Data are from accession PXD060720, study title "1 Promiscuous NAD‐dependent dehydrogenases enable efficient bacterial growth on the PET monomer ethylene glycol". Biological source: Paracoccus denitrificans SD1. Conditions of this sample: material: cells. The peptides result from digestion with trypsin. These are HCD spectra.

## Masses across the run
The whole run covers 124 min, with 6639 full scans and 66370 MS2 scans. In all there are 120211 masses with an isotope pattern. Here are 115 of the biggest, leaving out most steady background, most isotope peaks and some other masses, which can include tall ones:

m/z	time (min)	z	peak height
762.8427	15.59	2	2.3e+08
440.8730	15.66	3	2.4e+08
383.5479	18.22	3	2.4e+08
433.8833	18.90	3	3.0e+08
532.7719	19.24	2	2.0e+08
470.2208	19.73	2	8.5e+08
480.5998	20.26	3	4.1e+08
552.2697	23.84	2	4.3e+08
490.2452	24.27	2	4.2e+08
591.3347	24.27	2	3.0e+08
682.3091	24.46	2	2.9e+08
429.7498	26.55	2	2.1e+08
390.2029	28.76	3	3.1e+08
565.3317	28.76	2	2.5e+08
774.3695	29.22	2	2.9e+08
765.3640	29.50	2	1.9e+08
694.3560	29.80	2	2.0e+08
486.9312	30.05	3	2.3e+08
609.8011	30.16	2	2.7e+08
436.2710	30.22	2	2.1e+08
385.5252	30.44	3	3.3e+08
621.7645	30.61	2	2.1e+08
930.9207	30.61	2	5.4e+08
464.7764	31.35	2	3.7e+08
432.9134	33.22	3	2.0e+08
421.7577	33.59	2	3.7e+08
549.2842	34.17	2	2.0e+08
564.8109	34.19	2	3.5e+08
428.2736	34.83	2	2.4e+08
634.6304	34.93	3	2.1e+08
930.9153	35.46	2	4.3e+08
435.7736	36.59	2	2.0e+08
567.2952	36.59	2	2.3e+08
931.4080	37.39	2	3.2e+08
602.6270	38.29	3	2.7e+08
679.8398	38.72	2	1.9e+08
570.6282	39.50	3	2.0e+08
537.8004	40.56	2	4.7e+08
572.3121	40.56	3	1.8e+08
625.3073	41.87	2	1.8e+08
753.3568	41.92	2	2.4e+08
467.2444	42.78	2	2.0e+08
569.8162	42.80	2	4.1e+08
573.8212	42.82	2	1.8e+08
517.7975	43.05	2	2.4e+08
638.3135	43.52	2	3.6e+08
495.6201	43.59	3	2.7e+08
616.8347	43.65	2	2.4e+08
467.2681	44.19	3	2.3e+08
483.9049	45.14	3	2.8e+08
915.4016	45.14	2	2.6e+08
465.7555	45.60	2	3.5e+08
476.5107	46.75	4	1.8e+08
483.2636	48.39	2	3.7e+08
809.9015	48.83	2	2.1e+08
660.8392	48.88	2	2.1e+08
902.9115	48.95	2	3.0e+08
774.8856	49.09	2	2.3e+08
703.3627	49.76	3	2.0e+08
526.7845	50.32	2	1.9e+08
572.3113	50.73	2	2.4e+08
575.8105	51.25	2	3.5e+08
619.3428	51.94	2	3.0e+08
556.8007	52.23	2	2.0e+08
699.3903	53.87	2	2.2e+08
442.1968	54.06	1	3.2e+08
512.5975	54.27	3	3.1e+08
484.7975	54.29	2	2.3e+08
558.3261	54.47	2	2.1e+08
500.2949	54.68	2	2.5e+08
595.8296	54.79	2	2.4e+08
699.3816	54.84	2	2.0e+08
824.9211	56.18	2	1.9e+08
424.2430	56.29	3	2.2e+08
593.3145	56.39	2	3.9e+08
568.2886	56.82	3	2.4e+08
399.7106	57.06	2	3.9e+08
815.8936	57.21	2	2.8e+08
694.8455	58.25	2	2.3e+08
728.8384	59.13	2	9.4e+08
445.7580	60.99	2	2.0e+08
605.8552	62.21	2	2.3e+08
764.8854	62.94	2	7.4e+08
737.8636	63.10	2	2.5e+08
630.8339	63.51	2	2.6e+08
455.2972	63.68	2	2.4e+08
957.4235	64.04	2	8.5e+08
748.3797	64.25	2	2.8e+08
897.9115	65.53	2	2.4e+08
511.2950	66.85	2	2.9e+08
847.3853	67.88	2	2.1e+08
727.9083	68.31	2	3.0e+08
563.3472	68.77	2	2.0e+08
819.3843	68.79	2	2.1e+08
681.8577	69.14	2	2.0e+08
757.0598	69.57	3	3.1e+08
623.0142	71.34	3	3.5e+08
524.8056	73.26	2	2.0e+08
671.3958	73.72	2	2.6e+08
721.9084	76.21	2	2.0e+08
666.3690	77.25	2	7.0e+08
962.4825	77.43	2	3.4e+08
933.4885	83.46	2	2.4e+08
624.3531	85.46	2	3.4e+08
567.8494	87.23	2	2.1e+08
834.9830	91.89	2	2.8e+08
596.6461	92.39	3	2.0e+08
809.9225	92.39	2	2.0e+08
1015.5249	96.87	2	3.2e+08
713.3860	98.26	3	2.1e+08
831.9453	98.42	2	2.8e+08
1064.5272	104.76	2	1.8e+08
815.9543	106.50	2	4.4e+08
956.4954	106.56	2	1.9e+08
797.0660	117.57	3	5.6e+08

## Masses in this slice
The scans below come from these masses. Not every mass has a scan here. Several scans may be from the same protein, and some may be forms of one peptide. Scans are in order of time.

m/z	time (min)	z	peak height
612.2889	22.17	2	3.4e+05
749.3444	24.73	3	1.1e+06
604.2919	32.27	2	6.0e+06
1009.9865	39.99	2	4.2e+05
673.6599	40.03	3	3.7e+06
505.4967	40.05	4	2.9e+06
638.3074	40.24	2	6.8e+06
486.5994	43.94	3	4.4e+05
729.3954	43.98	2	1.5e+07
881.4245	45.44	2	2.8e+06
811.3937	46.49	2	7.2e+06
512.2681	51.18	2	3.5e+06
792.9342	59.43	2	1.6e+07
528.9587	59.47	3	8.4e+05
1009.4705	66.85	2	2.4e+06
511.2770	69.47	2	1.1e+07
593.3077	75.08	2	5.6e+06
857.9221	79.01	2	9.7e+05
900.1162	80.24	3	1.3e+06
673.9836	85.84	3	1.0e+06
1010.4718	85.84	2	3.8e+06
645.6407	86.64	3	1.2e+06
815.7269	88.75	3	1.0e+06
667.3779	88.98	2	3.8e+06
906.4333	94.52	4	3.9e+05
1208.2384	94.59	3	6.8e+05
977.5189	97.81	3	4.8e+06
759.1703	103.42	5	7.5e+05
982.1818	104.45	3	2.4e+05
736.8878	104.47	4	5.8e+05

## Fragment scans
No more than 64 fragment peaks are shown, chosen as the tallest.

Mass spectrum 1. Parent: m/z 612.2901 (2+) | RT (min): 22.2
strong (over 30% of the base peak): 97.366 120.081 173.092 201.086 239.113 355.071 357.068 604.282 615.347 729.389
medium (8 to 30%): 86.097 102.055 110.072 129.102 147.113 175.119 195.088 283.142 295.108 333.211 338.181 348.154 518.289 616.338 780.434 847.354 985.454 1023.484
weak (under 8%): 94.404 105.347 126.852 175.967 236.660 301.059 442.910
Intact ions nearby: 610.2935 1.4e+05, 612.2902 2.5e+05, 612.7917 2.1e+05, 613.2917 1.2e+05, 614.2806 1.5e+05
ID: AEFM(+15.99)NPGQSVK, 99%
Protein: Pyridoxal-5'-phosphate-dependent enzyme, beta subunit (Pden_3861, A1B8T3)
Explained peaks: 147.11 = y1+; 333.21 = y3+; 518.29 = y5+; 615.35 = y6+; 729.39 = y7+; 1023.48 = y9+; 201.09 = b2+; 348.15 = b3+; 129.10 = y1-H2O+; 173.09 = a2+; 295.11 = internal-FM(+15.99); 102.06 = imm(E); 120.08 = imm(F)

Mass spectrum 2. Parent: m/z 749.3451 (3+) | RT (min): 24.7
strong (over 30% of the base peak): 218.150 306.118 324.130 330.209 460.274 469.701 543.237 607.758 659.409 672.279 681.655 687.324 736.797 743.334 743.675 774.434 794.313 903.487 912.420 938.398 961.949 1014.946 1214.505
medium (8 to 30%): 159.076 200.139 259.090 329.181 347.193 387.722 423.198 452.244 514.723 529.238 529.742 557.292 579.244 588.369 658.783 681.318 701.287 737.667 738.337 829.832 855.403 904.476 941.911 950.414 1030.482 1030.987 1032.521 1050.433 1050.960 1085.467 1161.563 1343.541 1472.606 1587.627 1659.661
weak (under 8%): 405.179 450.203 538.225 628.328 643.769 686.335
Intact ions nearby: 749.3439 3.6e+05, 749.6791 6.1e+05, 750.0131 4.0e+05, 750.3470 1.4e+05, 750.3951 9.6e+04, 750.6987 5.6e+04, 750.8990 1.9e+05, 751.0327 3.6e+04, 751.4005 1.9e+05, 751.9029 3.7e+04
ID: none found

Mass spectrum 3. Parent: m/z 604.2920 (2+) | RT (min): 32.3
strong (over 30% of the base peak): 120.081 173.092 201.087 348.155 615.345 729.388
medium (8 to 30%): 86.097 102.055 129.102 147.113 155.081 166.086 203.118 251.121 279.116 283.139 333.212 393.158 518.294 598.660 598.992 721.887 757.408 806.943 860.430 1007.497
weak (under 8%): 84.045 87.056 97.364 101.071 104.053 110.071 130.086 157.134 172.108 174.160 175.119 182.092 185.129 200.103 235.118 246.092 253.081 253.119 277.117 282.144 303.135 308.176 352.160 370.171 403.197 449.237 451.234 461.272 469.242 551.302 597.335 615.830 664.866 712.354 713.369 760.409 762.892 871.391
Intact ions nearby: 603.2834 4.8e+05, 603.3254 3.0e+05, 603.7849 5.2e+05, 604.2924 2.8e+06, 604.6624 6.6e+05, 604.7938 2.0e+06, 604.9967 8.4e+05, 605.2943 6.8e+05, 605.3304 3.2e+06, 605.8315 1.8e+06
Relative to scan 1, this peptide measures about 16.00 Da lighter. Shared peaks include scan 1's b2+, b3+, y1+, y3+, y5+, y6+ and y7+. Moved by the same mass: that scan's y9+ to 1007.50.
ID: AEFMNPGQSVK, 99%
Protein: Pyridoxal-5'-phosphate-dependent enzyme, beta subunit (Pden_3861, A1B8T3)
Explained peaks: 147.11 = y1+; 333.21 = y3+; 461.27 = y4+; 518.29 = y5+; 615.35 = y6+; 308.18 = y6++; 729.39 = y7+; 860.43 = y8+; 1007.50 = y9+; 201.09 = b2+; 348.16 = b3+; 129.10 = y1-H2O+; 130.09 = y1-NH3+; 597.34 = y6-H2O+; 173.09 = a2+; 155.08 = internal-PG; 246.09 = internal-MN; 251.12 = internal-FM-CO; 277.12 = internal-EF; 279.12 = internal-FM; 283.14 = internal-PGQ; 370.17 = internal-PGQS; 393.16 = internal-FMN; 469.24 = internal-PGQSV; 84.05 = imm(E-H2O); 87.06 = imm(N); 101.07 = imm(Q); 102.06 = imm(E); 104.05 = imm(M); 120.08 = imm(F)

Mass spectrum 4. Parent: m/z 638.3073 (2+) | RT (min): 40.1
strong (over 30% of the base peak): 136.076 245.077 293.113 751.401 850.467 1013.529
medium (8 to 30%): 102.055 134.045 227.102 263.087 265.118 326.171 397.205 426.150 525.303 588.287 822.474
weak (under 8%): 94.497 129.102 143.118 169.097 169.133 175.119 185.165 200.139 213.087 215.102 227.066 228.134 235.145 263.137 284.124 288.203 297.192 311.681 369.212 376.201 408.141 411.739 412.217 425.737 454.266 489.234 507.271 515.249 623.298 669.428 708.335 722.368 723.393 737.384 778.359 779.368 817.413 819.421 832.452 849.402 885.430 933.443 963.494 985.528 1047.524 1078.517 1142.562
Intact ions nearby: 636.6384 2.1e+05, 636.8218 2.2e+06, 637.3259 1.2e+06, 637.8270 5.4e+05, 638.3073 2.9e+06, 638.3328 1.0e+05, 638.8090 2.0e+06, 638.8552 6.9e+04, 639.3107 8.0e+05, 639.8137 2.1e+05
ID: KPADLPEVYED, 99%
Protein: Pyridoxal-5'-phosphate-dependent enzyme, beta subunit (Pden_3861, A1B8T3)
Explained peaks: 134.05 = y1+; 263.09 = y2+; 426.15 = y3+; 297.19 = b3+; 412.22 = b4+; 525.30 = b5+; 311.68 = b6++; 751.40 = b7+; 376.20 = b7++; 850.47 = b8+; 425.74 = b8++; 1013.53 = b9+; 507.27 = b9++; 1142.56 = b10+; 245.08 = y2-H2O+; 408.14 = y3-H2O+; 832.45 = b8-H2O+; 822.47 = a8+; 985.53 = a9+; 169.10 = internal-PA; 227.10 = internal-PE; 235.15 = internal-VY-CO; 263.14 = internal-VY; 265.12 = internal-YE-CO; 284.12 = internal-PAD; 293.11 = internal-YE; 326.17 = internal-DLP; 397.21 = internal-PADL; 489.23 = internal-PEVY; 623.30 = internal-PADLPE; 102.06 = imm(E); 136.08 = imm(Y)

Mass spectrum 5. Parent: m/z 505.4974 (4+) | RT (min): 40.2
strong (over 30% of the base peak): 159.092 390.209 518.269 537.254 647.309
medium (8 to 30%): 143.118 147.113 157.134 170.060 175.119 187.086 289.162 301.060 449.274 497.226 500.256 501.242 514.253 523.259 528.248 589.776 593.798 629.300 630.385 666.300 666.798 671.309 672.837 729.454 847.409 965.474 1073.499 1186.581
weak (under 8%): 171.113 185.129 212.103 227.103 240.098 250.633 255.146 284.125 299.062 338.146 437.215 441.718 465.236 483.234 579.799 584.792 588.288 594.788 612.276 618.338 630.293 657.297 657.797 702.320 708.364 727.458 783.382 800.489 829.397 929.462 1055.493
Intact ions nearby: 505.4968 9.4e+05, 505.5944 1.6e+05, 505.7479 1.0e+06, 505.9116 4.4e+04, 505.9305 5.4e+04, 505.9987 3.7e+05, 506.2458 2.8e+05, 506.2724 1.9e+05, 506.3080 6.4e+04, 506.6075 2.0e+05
ID: EAHLHTTGPEIWEQTGGR, 99%
Protein: Pyridoxal-5'-phosphate-dependent enzyme, beta subunit (Pden_3861, A1B8T3)
Explained peaks: 175.12 = y1+; 289.16 = y3+; 390.21 = y4+; 518.27 = y5+; 647.31 = y6+; 338.15 = b3+; 588.29 = b5+; 847.41 = b8+; 1073.50 = b10+; 537.25 = b10++; 1186.58 = b11+; 593.80 = b11++; 501.24 = b13+++; 500.26 = y5-H2O+; 250.63 = y5-H2O++; 629.30 = y6-H2O+; 829.40 = b8-H2O+; 1055.49 = b10-H2O+; 528.25 = b10-H2O++; 584.79 = b11-H2O++; 227.10 = internal-PE; 284.13 = internal-GPE; 159.09 = imm(W)

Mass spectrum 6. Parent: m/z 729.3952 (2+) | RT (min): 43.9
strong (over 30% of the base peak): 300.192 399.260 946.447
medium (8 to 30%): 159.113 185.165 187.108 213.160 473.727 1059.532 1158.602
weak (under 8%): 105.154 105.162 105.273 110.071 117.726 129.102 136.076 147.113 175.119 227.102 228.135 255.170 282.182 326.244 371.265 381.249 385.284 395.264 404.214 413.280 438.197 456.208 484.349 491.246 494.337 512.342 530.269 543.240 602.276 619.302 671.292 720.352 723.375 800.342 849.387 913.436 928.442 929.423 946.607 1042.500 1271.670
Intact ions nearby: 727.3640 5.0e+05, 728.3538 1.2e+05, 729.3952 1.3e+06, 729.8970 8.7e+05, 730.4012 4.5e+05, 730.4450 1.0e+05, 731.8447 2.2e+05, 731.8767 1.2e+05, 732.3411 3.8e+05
ID: SVIVIPETQSQEK, 99%
Protein: Pyridoxal-5'-phosphate-dependent enzyme, beta subunit (Pden_3861, A1B8T3)
Explained peaks: 147.11 = y1+; 404.21 = y3+; 491.25 = y4+; 619.30 = y5+; 720.35 = y6+; 849.39 = y7+; 946.45 = y8+; 473.73 = y8++; 1059.53 = y9+; 530.27 = y9++; 1158.60 = y10+; 187.11 = b2+; 300.19 = b3+; 399.26 = b4+; 512.34 = b5+; 129.10 = y1-H2O+; 602.28 = y5-NH3+; 928.44 = y8-H2O+; 929.42 = y8-NH3+; 1042.50 = y9-NH3+; 282.18 = b3-H2O+; 381.25 = b4-H2O+; 494.34 = b5-H2O+; 159.11 = a2+; 371.27 = a4+; 484.35 = a5+; 185.17 = internal-VI-CO; 213.16 = internal-VI; 227.10 = internal-PE; 326.24 = internal-IVI; 456.21 = internal-PETQ; 543.24 = internal-PETQS

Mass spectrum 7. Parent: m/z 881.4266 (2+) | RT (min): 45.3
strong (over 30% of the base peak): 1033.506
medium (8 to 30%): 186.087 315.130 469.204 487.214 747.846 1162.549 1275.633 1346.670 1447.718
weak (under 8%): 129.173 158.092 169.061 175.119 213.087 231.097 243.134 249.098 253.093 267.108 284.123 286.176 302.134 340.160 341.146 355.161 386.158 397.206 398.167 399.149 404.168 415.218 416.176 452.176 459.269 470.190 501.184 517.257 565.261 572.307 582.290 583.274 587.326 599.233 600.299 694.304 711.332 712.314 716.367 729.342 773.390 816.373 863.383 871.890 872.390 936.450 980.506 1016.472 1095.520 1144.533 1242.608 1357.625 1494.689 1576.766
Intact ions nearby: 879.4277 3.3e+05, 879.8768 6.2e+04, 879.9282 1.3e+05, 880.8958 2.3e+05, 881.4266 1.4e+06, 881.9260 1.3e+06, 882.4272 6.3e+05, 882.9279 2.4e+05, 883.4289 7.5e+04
ID: NAETALEPYGEGAGNLR, 99%
Protein: Geranylgeranyl diphosphate synthase (Pden_0399, A1AZ19)
Explained peaks: 175.12 = y1+; 459.27 = y4+; 587.33 = y6+; 716.37 = y7+; 773.39 = y8+; 936.45 = y9+; 1033.51 = y10+; 517.26 = y10++; 1162.55 = y11+; 1275.63 = y12+; 1346.67 = y13+; 1447.72 = y14+; 1576.77 = y15+; 186.09 = b2+; 315.13 = b3+; 416.18 = b4+; 487.21 = b5+; 600.30 = b6+; 729.34 = b7+; 1016.47 = y10-NH3+; 1144.53 = y11-H2O+; 169.06 = b2-NH3+; 398.17 = b4-H2O+; 399.15 = b4-NH3+; 469.20 = b5-H2O+; 470.19 = b5-NH3+; 582.29 = b6-H2O+; 583.27 = b6-NH3+; 711.33 = b7-H2O+; 712.31 = b7-NH3+; 158.09 = a2+; 572.31 = a6+; 213.09 = internal-ET-H2O; 231.10 = internal-ET; 243.13 = internal-LE; 284.12 = internal-AET-H2O; 286.18 = internal-TAL; 302.13 = internal-AET; 415.22 = internal-ETAL

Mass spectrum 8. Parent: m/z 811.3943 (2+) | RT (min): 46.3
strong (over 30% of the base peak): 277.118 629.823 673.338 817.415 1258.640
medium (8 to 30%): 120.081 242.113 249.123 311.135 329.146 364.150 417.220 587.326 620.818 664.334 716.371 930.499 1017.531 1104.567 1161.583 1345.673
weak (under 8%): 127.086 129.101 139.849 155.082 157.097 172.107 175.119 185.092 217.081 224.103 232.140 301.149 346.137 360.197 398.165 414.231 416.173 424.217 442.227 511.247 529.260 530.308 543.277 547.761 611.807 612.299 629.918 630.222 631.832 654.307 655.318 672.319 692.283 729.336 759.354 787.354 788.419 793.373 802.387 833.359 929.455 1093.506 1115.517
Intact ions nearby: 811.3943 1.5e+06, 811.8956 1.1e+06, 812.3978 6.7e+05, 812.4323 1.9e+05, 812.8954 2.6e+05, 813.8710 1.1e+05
ID: FESPGSSITEGIGQGR, 99%
Protein: Pyridoxal-5'-phosphate-dependent enzyme, beta subunit (Pden_3861, A1B8T3)
Explained peaks: 175.12 = y1+; 232.14 = y2+; 360.20 = y3+; 417.22 = y4+; 530.31 = y5+; 587.33 = y6+; 716.37 = y7+; 817.42 = y8+; 930.50 = y9+; 1017.53 = y10+; 1104.57 = y11+; 1161.58 = y12+; 1258.64 = y13+; 629.82 = y13++; 1345.67 = y14+; 673.34 = y14++; 277.12 = b2+; 364.15 = b3+; 692.28 = b7+; 620.82 = y13-H2O++; 664.33 = y14-H2O++; 346.14 = b3-H2O+; 787.35 = b8-H2O+; 249.12 = a2+; 802.39 = precursor-H2O++; 127.09 = internal-PG-CO; 155.08 = internal-PG; 157.10 = internal-SP-CO; 185.09 = internal-SP; 217.08 = internal-ES; 224.10 = internal-SPG-H2O; 242.11 = internal-SPG; 329.15 = internal-SPGS; 442.23 = internal-PGSSI; 543.28 = internal-PGSSIT; 120.08 = imm(F)

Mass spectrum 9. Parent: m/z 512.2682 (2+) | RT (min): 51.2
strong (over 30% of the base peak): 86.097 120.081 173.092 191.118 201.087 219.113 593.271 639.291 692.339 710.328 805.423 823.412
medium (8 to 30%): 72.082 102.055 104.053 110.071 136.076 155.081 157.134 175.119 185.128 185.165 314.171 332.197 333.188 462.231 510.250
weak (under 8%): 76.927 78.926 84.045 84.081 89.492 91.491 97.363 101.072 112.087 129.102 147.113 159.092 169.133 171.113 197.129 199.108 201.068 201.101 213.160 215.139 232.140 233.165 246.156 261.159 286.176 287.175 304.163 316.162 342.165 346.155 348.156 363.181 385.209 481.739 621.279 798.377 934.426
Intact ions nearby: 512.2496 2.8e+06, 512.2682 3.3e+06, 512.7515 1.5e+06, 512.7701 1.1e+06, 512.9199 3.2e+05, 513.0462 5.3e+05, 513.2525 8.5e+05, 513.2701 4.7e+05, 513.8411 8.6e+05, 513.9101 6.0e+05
ID: AFLVMESAR, 99%
Protein: Geranylgeranyl diphosphate synthase (Pden_0399, A1AZ19)
Explained peaks: 175.12 = y1+; 246.16 = y2+; 333.19 = y3+; 462.23 = y4+; 593.27 = y5+; 692.34 = y6+; 805.42 = y7+; 219.11 = b2+; 332.20 = b3+; 316.16 = y3-NH3+; 201.10 = b2-H2O+; 191.12 = a2+; 185.17 = internal-LV-CO; 213.16 = internal-LV; 233.17 = internal-FL-CO; 261.16 = internal-FL; 72.08 = imm(V); 84.05 = imm(E-H2O); 86.10 = imm(L/I); 102.06 = imm(E); 104.05 = imm(M); 112.09 = imm(R-NH3); 120.08 = imm(F)

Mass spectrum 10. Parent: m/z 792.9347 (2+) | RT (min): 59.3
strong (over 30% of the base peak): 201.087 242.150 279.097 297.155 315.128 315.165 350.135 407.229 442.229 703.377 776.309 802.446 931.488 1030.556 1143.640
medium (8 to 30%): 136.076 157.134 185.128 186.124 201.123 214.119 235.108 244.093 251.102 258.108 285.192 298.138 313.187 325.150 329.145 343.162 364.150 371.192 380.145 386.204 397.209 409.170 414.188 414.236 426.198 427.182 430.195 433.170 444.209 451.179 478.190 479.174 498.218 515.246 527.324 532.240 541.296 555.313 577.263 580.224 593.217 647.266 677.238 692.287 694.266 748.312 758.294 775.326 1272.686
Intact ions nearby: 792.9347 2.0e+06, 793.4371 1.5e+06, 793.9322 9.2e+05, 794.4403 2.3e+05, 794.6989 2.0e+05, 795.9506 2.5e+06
ID: LAGAELVEVPAQPYK, 99%
Protein: Pyridoxal-5'-phosphate-dependent enzyme, beta subunit (Pden_3861, A1B8T3)
Explained peaks: 407.23 = y3+; 703.38 = y6+; 802.45 = y7+; 931.49 = y8+; 1030.56 = y9+; 1143.64 = y10+; 1272.69 = y11+; 185.13 = b2+; 242.15 = b3+; 313.19 = b4+; 442.23 = b5+; 555.31 = b6+; 157.13 = a2+; 285.19 = a4+; 414.24 = a5+; 258.11 = internal-GAE; 297.16 = internal-PAQ; 329.15 = internal-AGAE; 371.19 = internal-GAEL; 397.21 = internal-EVPA; 136.08 = imm(Y)

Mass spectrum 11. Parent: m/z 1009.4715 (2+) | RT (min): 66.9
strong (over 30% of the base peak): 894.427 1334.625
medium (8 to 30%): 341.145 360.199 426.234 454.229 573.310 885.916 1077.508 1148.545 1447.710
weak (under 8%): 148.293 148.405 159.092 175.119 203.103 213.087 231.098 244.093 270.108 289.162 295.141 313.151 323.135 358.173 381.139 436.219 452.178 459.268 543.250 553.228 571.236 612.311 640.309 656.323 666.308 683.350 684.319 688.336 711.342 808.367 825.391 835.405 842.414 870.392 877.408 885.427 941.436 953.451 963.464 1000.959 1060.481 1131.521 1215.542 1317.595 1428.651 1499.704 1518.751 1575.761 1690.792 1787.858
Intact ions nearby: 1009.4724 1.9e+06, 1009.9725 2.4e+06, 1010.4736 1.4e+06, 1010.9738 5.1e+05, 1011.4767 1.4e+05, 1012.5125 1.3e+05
ID: TEPN(+0.98)GAIWANQFDNVANR, 99%
Protein: Pyridoxal-5'-phosphate-dependent enzyme, beta subunit (Pden_3861, A1B8T3)
Explained peaks: 175.12 = y1+; 289.16 = y2+; 360.20 = y3+; 459.27 = y4+; 573.31 = y5+; 688.34 = y6+; 835.41 = y7+; 963.46 = y8+; 1077.51 = y9+; 1148.55 = y10+; 1334.63 = y11+; 1447.71 = y12+; 1518.75 = y13+; 1575.76 = y14+; 1690.79 = y15+; 1787.86 = y16+; 894.43 = y16++; 231.10 = b2+; 571.24 = b6+; 684.32 = b7+; 870.39 = b8+; 941.44 = b9+; 1060.48 = y9-NH3+; 1131.52 = y10-NH3+; 1317.60 = y11-NH3+; 885.43 = y16-H2O++; 885.92 = y16-NH3++; 213.09 = b2-H2O+; 553.23 = b6-H2O+; 666.31 = b7-H2O+; 203.10 = a2+; 656.32 = a7+; 1000.96 = precursor-NH3++; 244.09 = internal-N(+0.98)GA; 270.11 = internal-PN(+0.98)G; 341.15 = internal-PN(+0.98)GA; 454.23 = internal-PN(+0.98)GAI; 640.31 = internal-PN(+0.98)GAIW; 159.09 = imm(W)

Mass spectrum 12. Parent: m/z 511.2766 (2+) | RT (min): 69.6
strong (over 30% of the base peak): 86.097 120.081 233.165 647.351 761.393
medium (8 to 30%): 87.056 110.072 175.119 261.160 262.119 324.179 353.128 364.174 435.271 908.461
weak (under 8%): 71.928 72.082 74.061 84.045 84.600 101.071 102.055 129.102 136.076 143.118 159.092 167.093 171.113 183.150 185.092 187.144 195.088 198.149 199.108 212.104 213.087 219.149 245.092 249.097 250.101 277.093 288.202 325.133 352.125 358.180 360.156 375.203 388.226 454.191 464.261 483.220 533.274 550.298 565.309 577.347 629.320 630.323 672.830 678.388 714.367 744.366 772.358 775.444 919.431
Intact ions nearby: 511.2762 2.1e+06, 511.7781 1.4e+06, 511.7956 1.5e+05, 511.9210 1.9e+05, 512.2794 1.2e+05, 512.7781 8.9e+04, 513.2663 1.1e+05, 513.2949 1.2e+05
ID: LFNPDFLR, 99%
Protein: Pyridoxal-5'-phosphate-dependent enzyme, beta subunit (Pden_3861, A1B8T3)
Explained peaks: 175.12 = y1+; 288.20 = y2+; 435.27 = y3+; 550.30 = y4+; 647.35 = y5+; 324.18 = y5++; 761.39 = y6+; 908.46 = y7+; 261.16 = b2+; 375.20 = b3+; 533.27 = y4-NH3+; 630.32 = y5-NH3+; 744.37 = y6-NH3+; 358.18 = b3-NH3+; 233.17 = a2+; 185.09 = internal-PD-CO; 212.10 = internal-NP; 213.09 = internal-PD; 262.12 = internal-FN; 360.16 = internal-PDF; 86.10 = imm(L/I); 87.06 = imm(N); 120.08 = imm(F)

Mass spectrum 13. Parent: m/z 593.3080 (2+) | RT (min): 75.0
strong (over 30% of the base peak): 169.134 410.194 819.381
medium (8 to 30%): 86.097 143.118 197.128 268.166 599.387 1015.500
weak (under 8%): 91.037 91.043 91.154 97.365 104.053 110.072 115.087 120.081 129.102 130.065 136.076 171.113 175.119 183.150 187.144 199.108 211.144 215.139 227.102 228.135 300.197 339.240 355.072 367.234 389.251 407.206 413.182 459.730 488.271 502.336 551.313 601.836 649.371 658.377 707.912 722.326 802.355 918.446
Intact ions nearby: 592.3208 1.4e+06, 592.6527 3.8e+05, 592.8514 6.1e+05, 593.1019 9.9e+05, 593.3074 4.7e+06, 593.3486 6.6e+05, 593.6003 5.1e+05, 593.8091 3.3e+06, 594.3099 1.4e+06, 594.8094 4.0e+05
ID: GLPVPEWMTR, 99%
Protein: Pyridoxal-5'-phosphate-dependent enzyme, beta subunit (Pden_3861, A1B8T3)
Explained peaks: 175.12 = y1+; 407.21 = y3+; 722.33 = y5+; 819.38 = y6+; 410.19 = y6++; 918.45 = y7+; 459.73 = y7++; 1015.50 = y8+; 171.11 = b2+; 268.17 = b3+; 367.23 = b4+; 802.36 = y6-NH3+; 143.12 = a2+; 339.24 = a4+; 169.13 = internal-PV-CO; 183.15 = internal-LP-CO; 197.13 = internal-PV; 199.11 = internal-PE-CO; 211.14 = internal-LP; 227.10 = internal-PE; 413.18 = internal-PEW; 86.10 = imm(L/I); 104.05 = imm(M)

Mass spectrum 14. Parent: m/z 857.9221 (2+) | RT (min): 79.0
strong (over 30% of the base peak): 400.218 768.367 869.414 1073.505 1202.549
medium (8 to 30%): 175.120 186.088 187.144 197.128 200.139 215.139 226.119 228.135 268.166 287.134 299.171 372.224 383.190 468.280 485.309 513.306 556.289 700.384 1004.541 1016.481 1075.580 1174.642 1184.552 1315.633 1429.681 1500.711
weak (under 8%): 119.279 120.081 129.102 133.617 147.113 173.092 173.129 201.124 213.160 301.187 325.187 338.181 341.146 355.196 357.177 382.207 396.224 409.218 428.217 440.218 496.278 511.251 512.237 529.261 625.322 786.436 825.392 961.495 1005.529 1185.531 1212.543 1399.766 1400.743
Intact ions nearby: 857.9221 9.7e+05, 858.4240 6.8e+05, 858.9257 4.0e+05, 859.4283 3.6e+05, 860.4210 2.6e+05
ID: ITANLEGFTPDFAYR, 99%
Protein: Pyridoxal-5'-phosphate-dependent enzyme, beta subunit (Pden_3861, A1B8T3)
Explained peaks: 175.12 = y1+; 338.18 = y2+; 409.22 = y3+; 556.29 = y4+; 768.37 = y6+; 869.41 = y7+; 1016.48 = y8+; 1073.51 = y9+; 1202.55 = y10+; 1315.63 = y11+; 1429.68 = y12+; 1500.71 = y13+; 215.14 = b2+; 400.22 = b4+; 513.31 = b5+; 1185.53 = y10-NH3+; 197.13 = b2-H2O+; 268.17 = b3-H2O+; 382.21 = b4-H2O+; 383.19 = b4-NH3+; 496.28 = b5-NH3+; 625.32 = b6-NH3+; 187.14 = a2+; 372.22 = a4+; 485.31 = a5+; 173.09 = internal-TA; 186.09 = internal-AN; 200.14 = internal-NL-CO; 228.14 = internal-NL; 287.13 = internal-TAN; 299.17 = internal-ANL; 357.18 = internal-NLE; 428.22 = internal-ANLE; 120.08 = imm(F)
Another precursor seems to contribute: TVDPQVAFAAVESVGPK [z=2] - 147.11 = y1+; 201.12 = b2+; 301.19 = y3+; 786.44 = y8+; 1004.54 = y10+; 1075.58 = y11+; 1174.64 = y12+; 1399.77 = y14+

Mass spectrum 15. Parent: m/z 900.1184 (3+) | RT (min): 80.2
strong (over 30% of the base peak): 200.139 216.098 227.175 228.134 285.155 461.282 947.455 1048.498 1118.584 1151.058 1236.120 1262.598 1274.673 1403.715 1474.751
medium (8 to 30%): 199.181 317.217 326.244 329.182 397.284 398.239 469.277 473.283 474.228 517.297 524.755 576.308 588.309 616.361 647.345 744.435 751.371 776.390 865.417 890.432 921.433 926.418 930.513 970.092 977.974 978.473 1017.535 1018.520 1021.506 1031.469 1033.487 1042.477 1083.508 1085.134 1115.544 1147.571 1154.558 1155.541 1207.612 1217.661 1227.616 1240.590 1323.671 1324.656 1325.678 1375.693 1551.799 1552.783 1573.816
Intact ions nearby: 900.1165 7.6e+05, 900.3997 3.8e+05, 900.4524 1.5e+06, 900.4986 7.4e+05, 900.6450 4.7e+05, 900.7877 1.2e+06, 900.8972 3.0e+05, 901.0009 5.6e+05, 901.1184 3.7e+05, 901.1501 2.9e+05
ID: NLGLAFQIHDDVLDVTGNEADTGKR, 99%
Protein: Geranylgeranyl diphosphate synthase (Pden_0399, A1AZ19)
Explained peaks: 461.28 = y4+; 576.31 = y5+; 647.35 = y6+; 776.39 = y7+; 890.43 = y8+; 947.46 = y9+; 474.23 = y9++; 1048.50 = y10+; 524.76 = y10++; 1147.57 = y11+; 1262.60 = y12+; 1375.69 = y13+; 1474.75 = y14+; 921.43 = y17++; 977.97 = y18++; 1115.54 = y20++; 1151.06 = y21++; 1207.61 = y22++; 1236.12 = y23++; 228.13 = b2+; 285.16 = b3+; 398.24 = b4+; 469.28 = b5+; 1323.67 = b12+; 1031.47 = y10-NH3+; 1033.49 = y19-NH3++; 200.14 = a2+; 978.47 = y18++ isotope
Another precursor seems to contribute: ILVAEGVTSWQVAEGLK [z=2] - 227.18 = b2+; 317.22 = y3+; 326.24 = b3+; 397.28 = b4+; 517.30 = y5+; 1017.54 = y9+; 1118.58 = y10+; 1274.67 = y12+; 1403.72 = y13+; 1573.82 = y15+

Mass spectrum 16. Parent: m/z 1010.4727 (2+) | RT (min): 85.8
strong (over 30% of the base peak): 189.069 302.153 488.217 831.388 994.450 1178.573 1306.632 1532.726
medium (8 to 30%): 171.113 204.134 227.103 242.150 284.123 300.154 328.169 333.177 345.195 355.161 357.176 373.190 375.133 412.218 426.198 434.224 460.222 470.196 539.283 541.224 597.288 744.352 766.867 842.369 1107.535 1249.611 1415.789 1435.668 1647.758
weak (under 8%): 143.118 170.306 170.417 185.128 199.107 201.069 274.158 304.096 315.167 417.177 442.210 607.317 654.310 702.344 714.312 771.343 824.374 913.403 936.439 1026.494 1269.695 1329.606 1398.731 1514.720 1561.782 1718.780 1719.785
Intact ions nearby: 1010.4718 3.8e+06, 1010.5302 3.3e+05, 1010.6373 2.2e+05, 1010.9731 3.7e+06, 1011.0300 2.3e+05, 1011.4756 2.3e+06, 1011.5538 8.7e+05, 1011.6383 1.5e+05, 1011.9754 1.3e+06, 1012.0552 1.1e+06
ID: MGLADPEGAALYSFYTEGK, 99%
Protein: Pyridoxal-5'-phosphate-dependent enzyme, beta subunit (Pden_3861, A1B8T3)
Explained peaks: 204.13 = y2+; 333.18 = y3+; 434.22 = y4+; 597.29 = y5+; 744.35 = y6+; 831.39 = y7+; 994.45 = y8+; 1107.54 = y9+; 1178.57 = y10+; 1249.61 = y11+; 1306.63 = y12+; 1435.67 = y13+; 1532.73 = y14+; 766.87 = y14++; 1647.76 = y15+; 824.37 = y15++; 1718.78 = y16+; 189.07 = b2+; 302.15 = b3+; 373.19 = b4+; 488.22 = b5+; 714.31 = b7+; 842.37 = b9+; 913.40 = b10+; 1026.49 = b11+; 315.17 = y3-H2O+; 1514.72 = y14-H2O+; 936.44 = y18-NH3++; 274.16 = a3+; 345.20 = a4+; 460.22 = a5+; 143.12 = internal-GL-CO; 171.11 = internal-GL; 185.13 = internal-LA; 199.11 = internal-PE-CO; 227.10 = internal-PE; 242.15 = internal-GLA; 284.12 = internal-ADP; 300.15 = internal-LAD; 355.16 = internal-PEGA; 357.18 = internal-GLAD; 426.20 = internal-PEGAA; 539.28 = internal-PEGAAL; 1719.79 = y16+ isotope

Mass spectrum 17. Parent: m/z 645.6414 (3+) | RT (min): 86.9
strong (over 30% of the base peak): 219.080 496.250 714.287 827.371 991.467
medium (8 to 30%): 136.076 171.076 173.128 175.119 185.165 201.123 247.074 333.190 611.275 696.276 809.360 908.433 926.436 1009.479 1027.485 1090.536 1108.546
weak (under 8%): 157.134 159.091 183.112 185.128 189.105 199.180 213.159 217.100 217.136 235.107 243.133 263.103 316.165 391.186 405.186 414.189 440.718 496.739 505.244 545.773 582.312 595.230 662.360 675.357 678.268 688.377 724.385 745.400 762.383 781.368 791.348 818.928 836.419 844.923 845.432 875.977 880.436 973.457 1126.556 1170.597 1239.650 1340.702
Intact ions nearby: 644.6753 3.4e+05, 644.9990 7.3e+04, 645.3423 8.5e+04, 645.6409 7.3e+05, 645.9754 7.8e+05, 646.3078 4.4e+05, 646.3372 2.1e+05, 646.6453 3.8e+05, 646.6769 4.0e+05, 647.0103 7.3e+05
ID: DMGPGHTIVTVLCDYGTR, 90%
Protein: Pyridoxal-5'-phosphate-dependent enzyme, beta subunit (Pden_3861, A1B8T3)
Explained peaks: 175.12 = y1+; 333.19 = y3+; 496.25 = y4+; 611.28 = y5+; 714.29 = y6+; 827.37 = y7+; 414.19 = y7++; 926.44 = y8+; 1027.49 = y9+; 1126.56 = y10+; 1239.65 = y11+; 1340.70 = y12+; 844.92 = y16++; 247.07 = b2+; 595.23 = b6+; 696.28 = b7+; 809.36 = b8+; 405.19 = b8++; 908.43 = b9+; 1009.48 = b10+; 505.24 = b10++; 1108.55 = b11+; 316.17 = y3-NH3+; 836.42 = y16-NH3++; 678.27 = b7-H2O+; 791.35 = b8-H2O+; 991.47 = b10-H2O+; 1090.54 = b11-H2O+; 545.77 = b11-H2O++; 219.08 = a2+; 781.37 = a8+; 880.44 = a9+; 173.13 = internal-VT-CO; 183.11 = internal-VT-H2O; 185.17 = internal-IV-CO; 189.11 = internal-LC-CO; 201.12 = internal-VT; 213.16 = internal-IV; 217.10 = internal-LC; 136.08 = imm(Y); 845.43 = y16++ isotope

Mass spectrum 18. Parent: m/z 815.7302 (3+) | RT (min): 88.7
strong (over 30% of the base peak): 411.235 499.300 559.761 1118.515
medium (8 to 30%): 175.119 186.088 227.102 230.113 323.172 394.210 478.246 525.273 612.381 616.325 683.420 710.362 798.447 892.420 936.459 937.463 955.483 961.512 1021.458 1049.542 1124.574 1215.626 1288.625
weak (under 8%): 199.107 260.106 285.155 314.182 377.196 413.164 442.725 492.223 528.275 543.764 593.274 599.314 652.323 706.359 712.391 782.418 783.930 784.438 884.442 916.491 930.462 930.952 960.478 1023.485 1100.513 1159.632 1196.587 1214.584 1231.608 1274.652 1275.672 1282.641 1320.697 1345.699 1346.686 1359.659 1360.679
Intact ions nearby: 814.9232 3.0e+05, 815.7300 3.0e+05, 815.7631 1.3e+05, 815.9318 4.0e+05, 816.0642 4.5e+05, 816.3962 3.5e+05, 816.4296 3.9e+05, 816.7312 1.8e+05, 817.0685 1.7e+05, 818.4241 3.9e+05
ID: TQVQAALDGAMAGLPEGELTDAMR, 99%
Protein: Geranylgeranyl diphosphate synthase (Pden_0399, A1AZ19)
Explained peaks: 175.12 = y1+; 377.20 = y3+; 492.22 = y4+; 593.27 = y5+; 706.36 = y6+; 892.42 = y8+; 1021.46 = y9+; 1118.52 = y10+; 559.76 = y10++; 1231.61 = y11+; 1288.63 = y12+; 1359.66 = y13+; 230.11 = b2+; 528.28 = b5+; 599.31 = b6+; 884.44 = b9+; 955.48 = b10+; 1214.58 = b13+; 1100.51 = y10-H2O+; 199.11 = internal-PE-CO; 227.10 = internal-PE; 260.11 = internal-GAM; 413.16 = internal-PEGE
Another precursor seems to contribute: LAM(+15.99)AVHAPEIISAYYDAIPLNR [z=3] - 499.30 = y4+; 612.38 = y5+; 683.42 = y6+; 710.36 = b7+; 798.45 = y7+; 936.46 = b9+; 961.51 = y8+; 1049.54 = b10+; 1124.57 = y9+; 1282.64 = y11+; 1320.70 = b13+

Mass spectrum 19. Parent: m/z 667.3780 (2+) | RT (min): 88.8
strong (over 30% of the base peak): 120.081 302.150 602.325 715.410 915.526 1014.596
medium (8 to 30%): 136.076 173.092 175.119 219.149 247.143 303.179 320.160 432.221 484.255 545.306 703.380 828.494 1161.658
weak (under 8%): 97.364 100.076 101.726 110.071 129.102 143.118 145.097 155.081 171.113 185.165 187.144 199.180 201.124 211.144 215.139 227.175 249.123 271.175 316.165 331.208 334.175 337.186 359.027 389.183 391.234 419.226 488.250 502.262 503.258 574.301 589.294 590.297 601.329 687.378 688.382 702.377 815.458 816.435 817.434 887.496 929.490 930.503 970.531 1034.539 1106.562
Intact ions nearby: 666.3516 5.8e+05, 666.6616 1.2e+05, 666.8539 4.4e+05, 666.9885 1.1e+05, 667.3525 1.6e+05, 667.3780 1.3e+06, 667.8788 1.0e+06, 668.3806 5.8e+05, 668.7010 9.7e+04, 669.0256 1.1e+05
ID: ATFVSLLGLEGAR, 99%
Protein: Geranylgeranyl diphosphate synthase (Pden_0399, A1AZ19)
Explained peaks: 175.12 = y1+; 303.18 = y3+; 432.22 = y4+; 545.31 = y5+; 602.33 = y6+; 715.41 = y7+; 828.49 = y8+; 915.53 = y9+; 1014.60 = y10+; 1161.66 = y11+; 173.09 = b2+; 320.16 = b3+; 419.23 = b4+; 155.08 = b2-H2O+; 302.15 = b3-H2O+; 488.25 = b5-H2O+; 601.33 = b6-H2O+; 145.10 = a2+; 391.23 = a4+; 143.12 = internal-LG-CO; 171.11 = internal-LG; 199.18 = internal-LL-CO; 201.12 = internal-SL; 219.15 = internal-FV-CO; 227.18 = internal-LL; 247.14 = internal-FV; 249.12 = internal-TF; 316.17 = internal-FVS-H2O; 334.18 = internal-FVS; 120.08 = imm(F)

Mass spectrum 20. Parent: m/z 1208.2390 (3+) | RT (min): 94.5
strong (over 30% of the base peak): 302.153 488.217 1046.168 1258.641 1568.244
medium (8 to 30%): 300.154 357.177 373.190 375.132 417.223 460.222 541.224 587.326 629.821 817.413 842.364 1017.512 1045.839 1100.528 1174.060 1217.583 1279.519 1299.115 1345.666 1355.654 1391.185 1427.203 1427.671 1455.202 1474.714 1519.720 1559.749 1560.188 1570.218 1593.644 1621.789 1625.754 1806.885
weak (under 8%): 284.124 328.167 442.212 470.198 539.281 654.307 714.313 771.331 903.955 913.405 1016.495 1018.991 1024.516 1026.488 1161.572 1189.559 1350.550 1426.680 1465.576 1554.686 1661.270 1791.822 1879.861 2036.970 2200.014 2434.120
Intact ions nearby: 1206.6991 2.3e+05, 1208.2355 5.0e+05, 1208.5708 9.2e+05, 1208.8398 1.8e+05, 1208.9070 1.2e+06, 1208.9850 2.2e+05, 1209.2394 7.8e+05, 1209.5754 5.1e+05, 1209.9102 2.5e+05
Compared with scan 16, this peptide measures about 1602.76 Da heavier. Shared peaks include that scan's b3+, b4+, b5+, b7+, b9+, b10+ and b11+. Shifted by that mass, divided by the ion's charge: that scan's y2+ to 1806.89 (y18+ here), y4+ to 2036.97 (y20+ here), y5+ to 2200.01 (y21+ here), y7+ to 2434.12 (y23+ here), y14++ to 1568.24 (y30++ here).
ID: MGLADPEGAALYSFYTEGKFESPGSSITEGIGQGR, 99%
Protein: Pyridoxal-5'-phosphate-dependent enzyme, beta subunit (Pden_3861, A1B8T3)
Explained peaks: 417.22 = y4+; 587.33 = y6+; 817.41 = y8+; 1017.51 = y10+; 1161.57 = y12+; 1258.64 = y13+; 629.82 = y13++; 1345.67 = y14+; 1474.71 = y15+; 1621.79 = y16+; 1806.89 = y18+; 903.96 = y18++; 2036.97 = y20+; 1018.99 = y20++; 2200.01 = y21+; 1100.53 = y21++; 1174.06 = y22++; 2434.12 = y23+; 1217.58 = y23++; 1299.12 = y24++; 1355.65 = y25++; 1391.19 = y26++; 1426.68 = y27++; 1455.20 = y28++; 1519.72 = y29++; 1568.24 = y30++; 1625.75 = y31++; 1661.27 = y32++; 302.15 = b3+; 373.19 = b4+; 488.22 = b5+; 714.31 = b7+; 771.33 = b8+; 842.36 = b9+; 913.41 = b10+; 1026.49 = b11+; 1189.56 = b12+; 1559.75 = y30-NH3++; 470.20 = b5-H2O+; 460.22 = a5+; 284.12 = internal-ADP; 300.15 = internal-LAD; 357.18 = internal-GLAD; 539.28 = internal-PEGAAL; 541.22 = internal-FYTE
Another precursor seems to contribute: DLMDAMFGADAPDFGAASDGDGDR [z=2] - 1279.52 = y13+; 1350.55 = y14+; 1465.58 = y15+; 1593.64 = y17+

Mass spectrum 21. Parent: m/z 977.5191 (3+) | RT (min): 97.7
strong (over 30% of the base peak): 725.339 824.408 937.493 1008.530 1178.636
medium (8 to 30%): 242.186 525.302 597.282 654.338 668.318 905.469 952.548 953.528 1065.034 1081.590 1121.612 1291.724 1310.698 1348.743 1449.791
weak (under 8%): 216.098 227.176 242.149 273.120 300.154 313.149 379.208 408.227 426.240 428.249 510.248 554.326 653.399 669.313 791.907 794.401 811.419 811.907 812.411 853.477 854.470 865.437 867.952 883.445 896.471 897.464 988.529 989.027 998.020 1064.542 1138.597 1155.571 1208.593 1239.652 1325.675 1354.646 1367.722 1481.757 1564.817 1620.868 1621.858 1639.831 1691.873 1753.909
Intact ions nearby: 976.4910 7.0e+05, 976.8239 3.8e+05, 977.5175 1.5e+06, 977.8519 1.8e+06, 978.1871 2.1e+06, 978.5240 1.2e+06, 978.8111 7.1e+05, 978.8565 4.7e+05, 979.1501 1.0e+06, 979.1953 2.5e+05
ID: GELKPGGTIVEGTAGNTGIGLALVGASMGFR, 99%
Protein: Pyridoxal-5'-phosphate-dependent enzyme, beta subunit (Pden_3861, A1B8T3)
Explained peaks: 379.21 = y3+; 510.25 = y4+; 597.28 = y5+; 668.32 = y6+; 725.34 = y7+; 824.41 = y8+; 937.49 = y9+; 1008.53 = y10+; 1121.61 = y11+; 1178.64 = y12+; 1291.72 = y13+; 1348.74 = y14+; 1449.79 = y15+; 1620.87 = y17+; 1691.87 = y18+; 300.15 = b3+; 428.25 = b4+; 525.30 = b5+; 853.48 = b9+; 952.55 = b10+; 1081.59 = b11+; 1138.60 = b12+; 1239.65 = b13+; 1310.70 = b14+; 1367.72 = b15+; 1481.76 = b16+; 791.91 = b17++; 1639.83 = b18+; 905.47 = b20++; 811.42 = b18-H2O++; 811.91 = b18-NH3++; 867.95 = b19-H2O++; 896.47 = b20-H2O++; 988.53 = b22-H2O++; 989.03 = b22-NH3++; 216.10 = internal-NT; 242.15 = internal-GLA; 242.19 = internal-LK; 273.12 = internal-GNT; 313.15 = internal-PGGT; 812.41 = b18-NH3++ isotope; 1621.86 = y17+ isotope

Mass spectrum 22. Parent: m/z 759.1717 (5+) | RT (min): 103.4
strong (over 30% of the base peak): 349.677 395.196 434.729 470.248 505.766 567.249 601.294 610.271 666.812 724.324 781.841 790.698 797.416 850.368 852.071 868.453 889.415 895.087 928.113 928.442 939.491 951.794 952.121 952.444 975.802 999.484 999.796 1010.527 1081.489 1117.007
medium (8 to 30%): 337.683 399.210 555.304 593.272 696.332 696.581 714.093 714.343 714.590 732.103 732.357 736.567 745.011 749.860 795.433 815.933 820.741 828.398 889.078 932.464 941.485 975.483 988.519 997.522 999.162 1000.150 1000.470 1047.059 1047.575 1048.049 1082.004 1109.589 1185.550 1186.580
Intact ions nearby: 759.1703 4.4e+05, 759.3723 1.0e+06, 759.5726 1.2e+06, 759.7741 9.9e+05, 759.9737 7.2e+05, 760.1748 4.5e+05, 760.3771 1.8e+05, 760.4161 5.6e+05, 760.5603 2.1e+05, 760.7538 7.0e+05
ID: DRESLPVAAAVEALHAYSLVHDDLPSMDDDDLRR, 99%
Protein: Geranylgeranyl diphosphate synthase (Pden_0399, A1AZ19)
Explained peaks: 337.68 = y5++; 395.20 = y6++; 610.27 = y10++; 666.81 = y11++; 724.32 = y12++; 781.84 = y13++; 850.37 = y14++; 567.25 = y14+++; 1081.49 = y18++; 1117.01 = y19++; 745.01 = y19+++; 1185.55 = y20++; 790.70 = y20+++; 828.40 = y21+++; 852.07 = y22+++; 895.09 = y23+++; 928.11 = y24+++; 951.79 = y25+++; 601.29 = b5+; 349.68 = b6++; 797.42 = b7+; 399.21 = b7++; 868.45 = b8+; 434.73 = b8++; 939.49 = b9+; 470.25 = b9++; 1010.53 = b10+; 505.77 = b10++; 1109.59 = b11+; 555.30 = b11++; 815.93 = b16++; 997.52 = b19++; 1047.06 = b20++; 820.74 = b23+++; 932.46 = b18-NH3++; 988.52 = b19-H2O++; 928.44 = y24+++ isotope; 952.12 = y25+++ isotope

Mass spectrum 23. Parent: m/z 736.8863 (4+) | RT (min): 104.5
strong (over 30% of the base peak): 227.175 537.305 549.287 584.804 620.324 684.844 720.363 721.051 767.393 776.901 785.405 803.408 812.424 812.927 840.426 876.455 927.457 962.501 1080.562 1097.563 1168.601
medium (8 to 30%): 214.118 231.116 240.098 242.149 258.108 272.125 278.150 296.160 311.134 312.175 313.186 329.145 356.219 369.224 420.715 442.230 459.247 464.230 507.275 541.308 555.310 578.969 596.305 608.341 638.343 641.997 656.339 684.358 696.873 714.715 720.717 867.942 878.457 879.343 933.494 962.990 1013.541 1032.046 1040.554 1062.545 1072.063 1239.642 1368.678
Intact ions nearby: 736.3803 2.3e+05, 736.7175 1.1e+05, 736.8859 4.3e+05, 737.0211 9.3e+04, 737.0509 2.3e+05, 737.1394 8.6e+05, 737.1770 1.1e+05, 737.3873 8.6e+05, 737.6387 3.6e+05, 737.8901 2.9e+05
ID: LIEQAETPPTLQALAEAAGLSPFHFHR, 99%
Protein: methylated-DNA--[protein]-cysteine S-methyltransferase (Pden_4239, A1B9V9)
Explained peaks: 312.18 = y2+; 459.25 = y3+; 596.31 = y4+; 840.43 = y6+; 420.72 = y6++; 927.46 = y7+; 464.23 = y7++; 1040.55 = y8+; 1097.56 = y9+; 549.29 = y9++; 1168.60 = y10+; 584.80 = y10++; 1239.64 = y11+; 620.32 = y11++; 1368.68 = y12+; 684.84 = y12++; 720.36 = y13++; 776.90 = y14++; 812.42 = y15++; 876.46 = y16++; 1032.05 = y19++; 720.72 = y20+++; 227.18 = b2+; 356.22 = b3+; 555.31 = b5+; 684.36 = b6+; 785.41 = b7+; 1080.56 = b10+; 803.41 = y15-H2O++; 867.94 = y16-NH3++; 1072.06 = y20-NH3++; 537.31 = b5-H2O+; 767.39 = b7-H2O+; 1062.55 = b10-H2O+; 240.10 = internal-EQ-H2O; 242.15 = internal-LQ; 258.11 = internal-EQ; 272.13 = internal-AEA; 278.15 = internal-TPP-H2O; 296.16 = internal-TPP; 311.13 = internal-EQA-H2O; 313.19 = internal-LQA; 329.15 = internal-EQA; 442.23 = internal-IEQA; 608.34 = internal-PPTLQA; 721.05 = y20+++ isotope; 812.93 = y15++ isotope

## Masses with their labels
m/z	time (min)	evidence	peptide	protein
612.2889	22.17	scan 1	AEFM(+15.99)NPGQSVK	Pyridoxal-5'-phosphate-dependent enzyme, beta subunit (A1B8T3)
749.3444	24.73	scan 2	not assigned	-
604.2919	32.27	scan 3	AEFMNPGQSVK	Pyridoxal-5'-phosphate-dependent enzyme, beta subunit (A1B8T3)
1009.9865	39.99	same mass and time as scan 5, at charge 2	EAHLHTTGPEIWEQTGGR	Pyridoxal-5'-phosphate-dependent enzyme, beta subunit (A1B8T3)
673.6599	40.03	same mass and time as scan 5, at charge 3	EAHLHTTGPEIWEQTGGR	Pyridoxal-5'-phosphate-dependent enzyme, beta subunit (A1B8T3)
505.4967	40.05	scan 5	EAHLHTTGPEIWEQTGGR	Pyridoxal-5'-phosphate-dependent enzyme, beta subunit (A1B8T3)
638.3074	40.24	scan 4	KPADLPEVYED	Pyridoxal-5'-phosphate-dependent enzyme, beta subunit (A1B8T3)
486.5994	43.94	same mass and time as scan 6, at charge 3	SVIVIPETQSQEK	Pyridoxal-5'-phosphate-dependent enzyme, beta subunit (A1B8T3)
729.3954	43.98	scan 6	SVIVIPETQSQEK	Pyridoxal-5'-phosphate-dependent enzyme, beta subunit (A1B8T3)
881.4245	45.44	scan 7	NAETALEPYGEGAGNLR	Geranylgeranyl diphosphate synthase (A1AZ19)
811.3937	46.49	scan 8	FESPGSSITEGIGQGR	Pyridoxal-5'-phosphate-dependent enzyme, beta subunit (A1B8T3)
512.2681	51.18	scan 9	AFLVMESAR	Geranylgeranyl diphosphate synthase (A1AZ19)
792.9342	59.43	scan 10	LAGAELVEVPAQPYK	Pyridoxal-5'-phosphate-dependent enzyme, beta subunit (A1B8T3)
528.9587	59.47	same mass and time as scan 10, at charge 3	LAGAELVEVPAQPYK	Pyridoxal-5'-phosphate-dependent enzyme, beta subunit (A1B8T3)
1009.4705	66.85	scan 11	TEPN(+0.98)GAIWANQFDNVANR	Pyridoxal-5'-phosphate-dependent enzyme, beta subunit (A1B8T3)
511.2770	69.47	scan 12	LFNPDFLR	Pyridoxal-5'-phosphate-dependent enzyme, beta subunit (A1B8T3)
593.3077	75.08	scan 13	GLPVPEWMTR	Pyridoxal-5'-phosphate-dependent enzyme, beta subunit (A1B8T3)
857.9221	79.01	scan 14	ITANLEGFTPDFAYR	Pyridoxal-5'-phosphate-dependent enzyme, beta subunit (A1B8T3)
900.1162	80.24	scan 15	NLGLAFQIHDDVLDVTGNEADTGKR	Geranylgeranyl diphosphate synthase (A1AZ19)
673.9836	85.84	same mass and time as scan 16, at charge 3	MGLADPEGAALYSFYTEGK	Pyridoxal-5'-phosphate-dependent enzyme, beta subunit (A1B8T3)
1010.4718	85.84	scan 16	MGLADPEGAALYSFYTEGK	Pyridoxal-5'-phosphate-dependent enzyme, beta subunit (A1B8T3)
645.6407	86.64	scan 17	DMGPGHTIVTVLCDYGTR	Pyridoxal-5'-phosphate-dependent enzyme, beta subunit (A1B8T3)
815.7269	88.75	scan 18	TQVQAALDGAMAGLPEGELTDAMR	Geranylgeranyl diphosphate synthase (A1AZ19)
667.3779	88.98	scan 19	ATFVSLLGLEGAR	Geranylgeranyl diphosphate synthase (A1AZ19)
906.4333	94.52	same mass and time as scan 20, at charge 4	MGLADPEGAALYSFYTEGKFESPGSSITEGIGQGR	Pyridoxal-5'-phosphate-dependent enzyme, beta subunit (A1B8T3)
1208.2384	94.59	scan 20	MGLADPEGAALYSFYTEGKFESPGSSITEGIGQGR	Pyridoxal-5'-phosphate-dependent enzyme, beta subunit (A1B8T3)
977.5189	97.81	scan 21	GELKPGGTIVEGTAGNTGIGLALVGASMGFR	Pyridoxal-5'-phosphate-dependent enzyme, beta subunit (A1B8T3)
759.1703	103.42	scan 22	DRESLPVAAAVEALHAYSLVHDDLPSMDDDDLRR	Geranylgeranyl diphosphate synthase (A1AZ19)
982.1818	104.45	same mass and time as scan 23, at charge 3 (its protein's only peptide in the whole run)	LIEQAETPPTLQALAEAAGLSPFHFHR	methylated-DNA--[protein]-cysteine S-methyltransferase (A1B9V9) (rests on one peptide)
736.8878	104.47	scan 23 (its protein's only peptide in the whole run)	LIEQAETPPTLQALAEAAGLSPFHFHR	methylated-DNA--[protein]-cysteine S-methyltransferase (A1B9V9) (rests on one peptide)

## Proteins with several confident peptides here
- Scans 1, 3, 4, 5, 6, 8, 10, 11, 12, 13, 14, 16, 17, 20 and 21: 14 peptides of Pyridoxal-5'-phosphate-dependent enzyme, beta subunit (Pden_3861, A1B8T3). These scans cover residues 34-44, 59-102, 108-122, 141-176, 204-253, 291-308, 313-320 and 323-343 of its 343 residues.
- Scans 7, 9, 15, 18, 19 and 22: 6 peptides of Geranylgeranyl diphosphate synthase (Pden_0399, A1AZ19). These scans cover residues 10-33, 44-52, 58-91, 205-229, 239-251 and 260-276 of its 287 residues.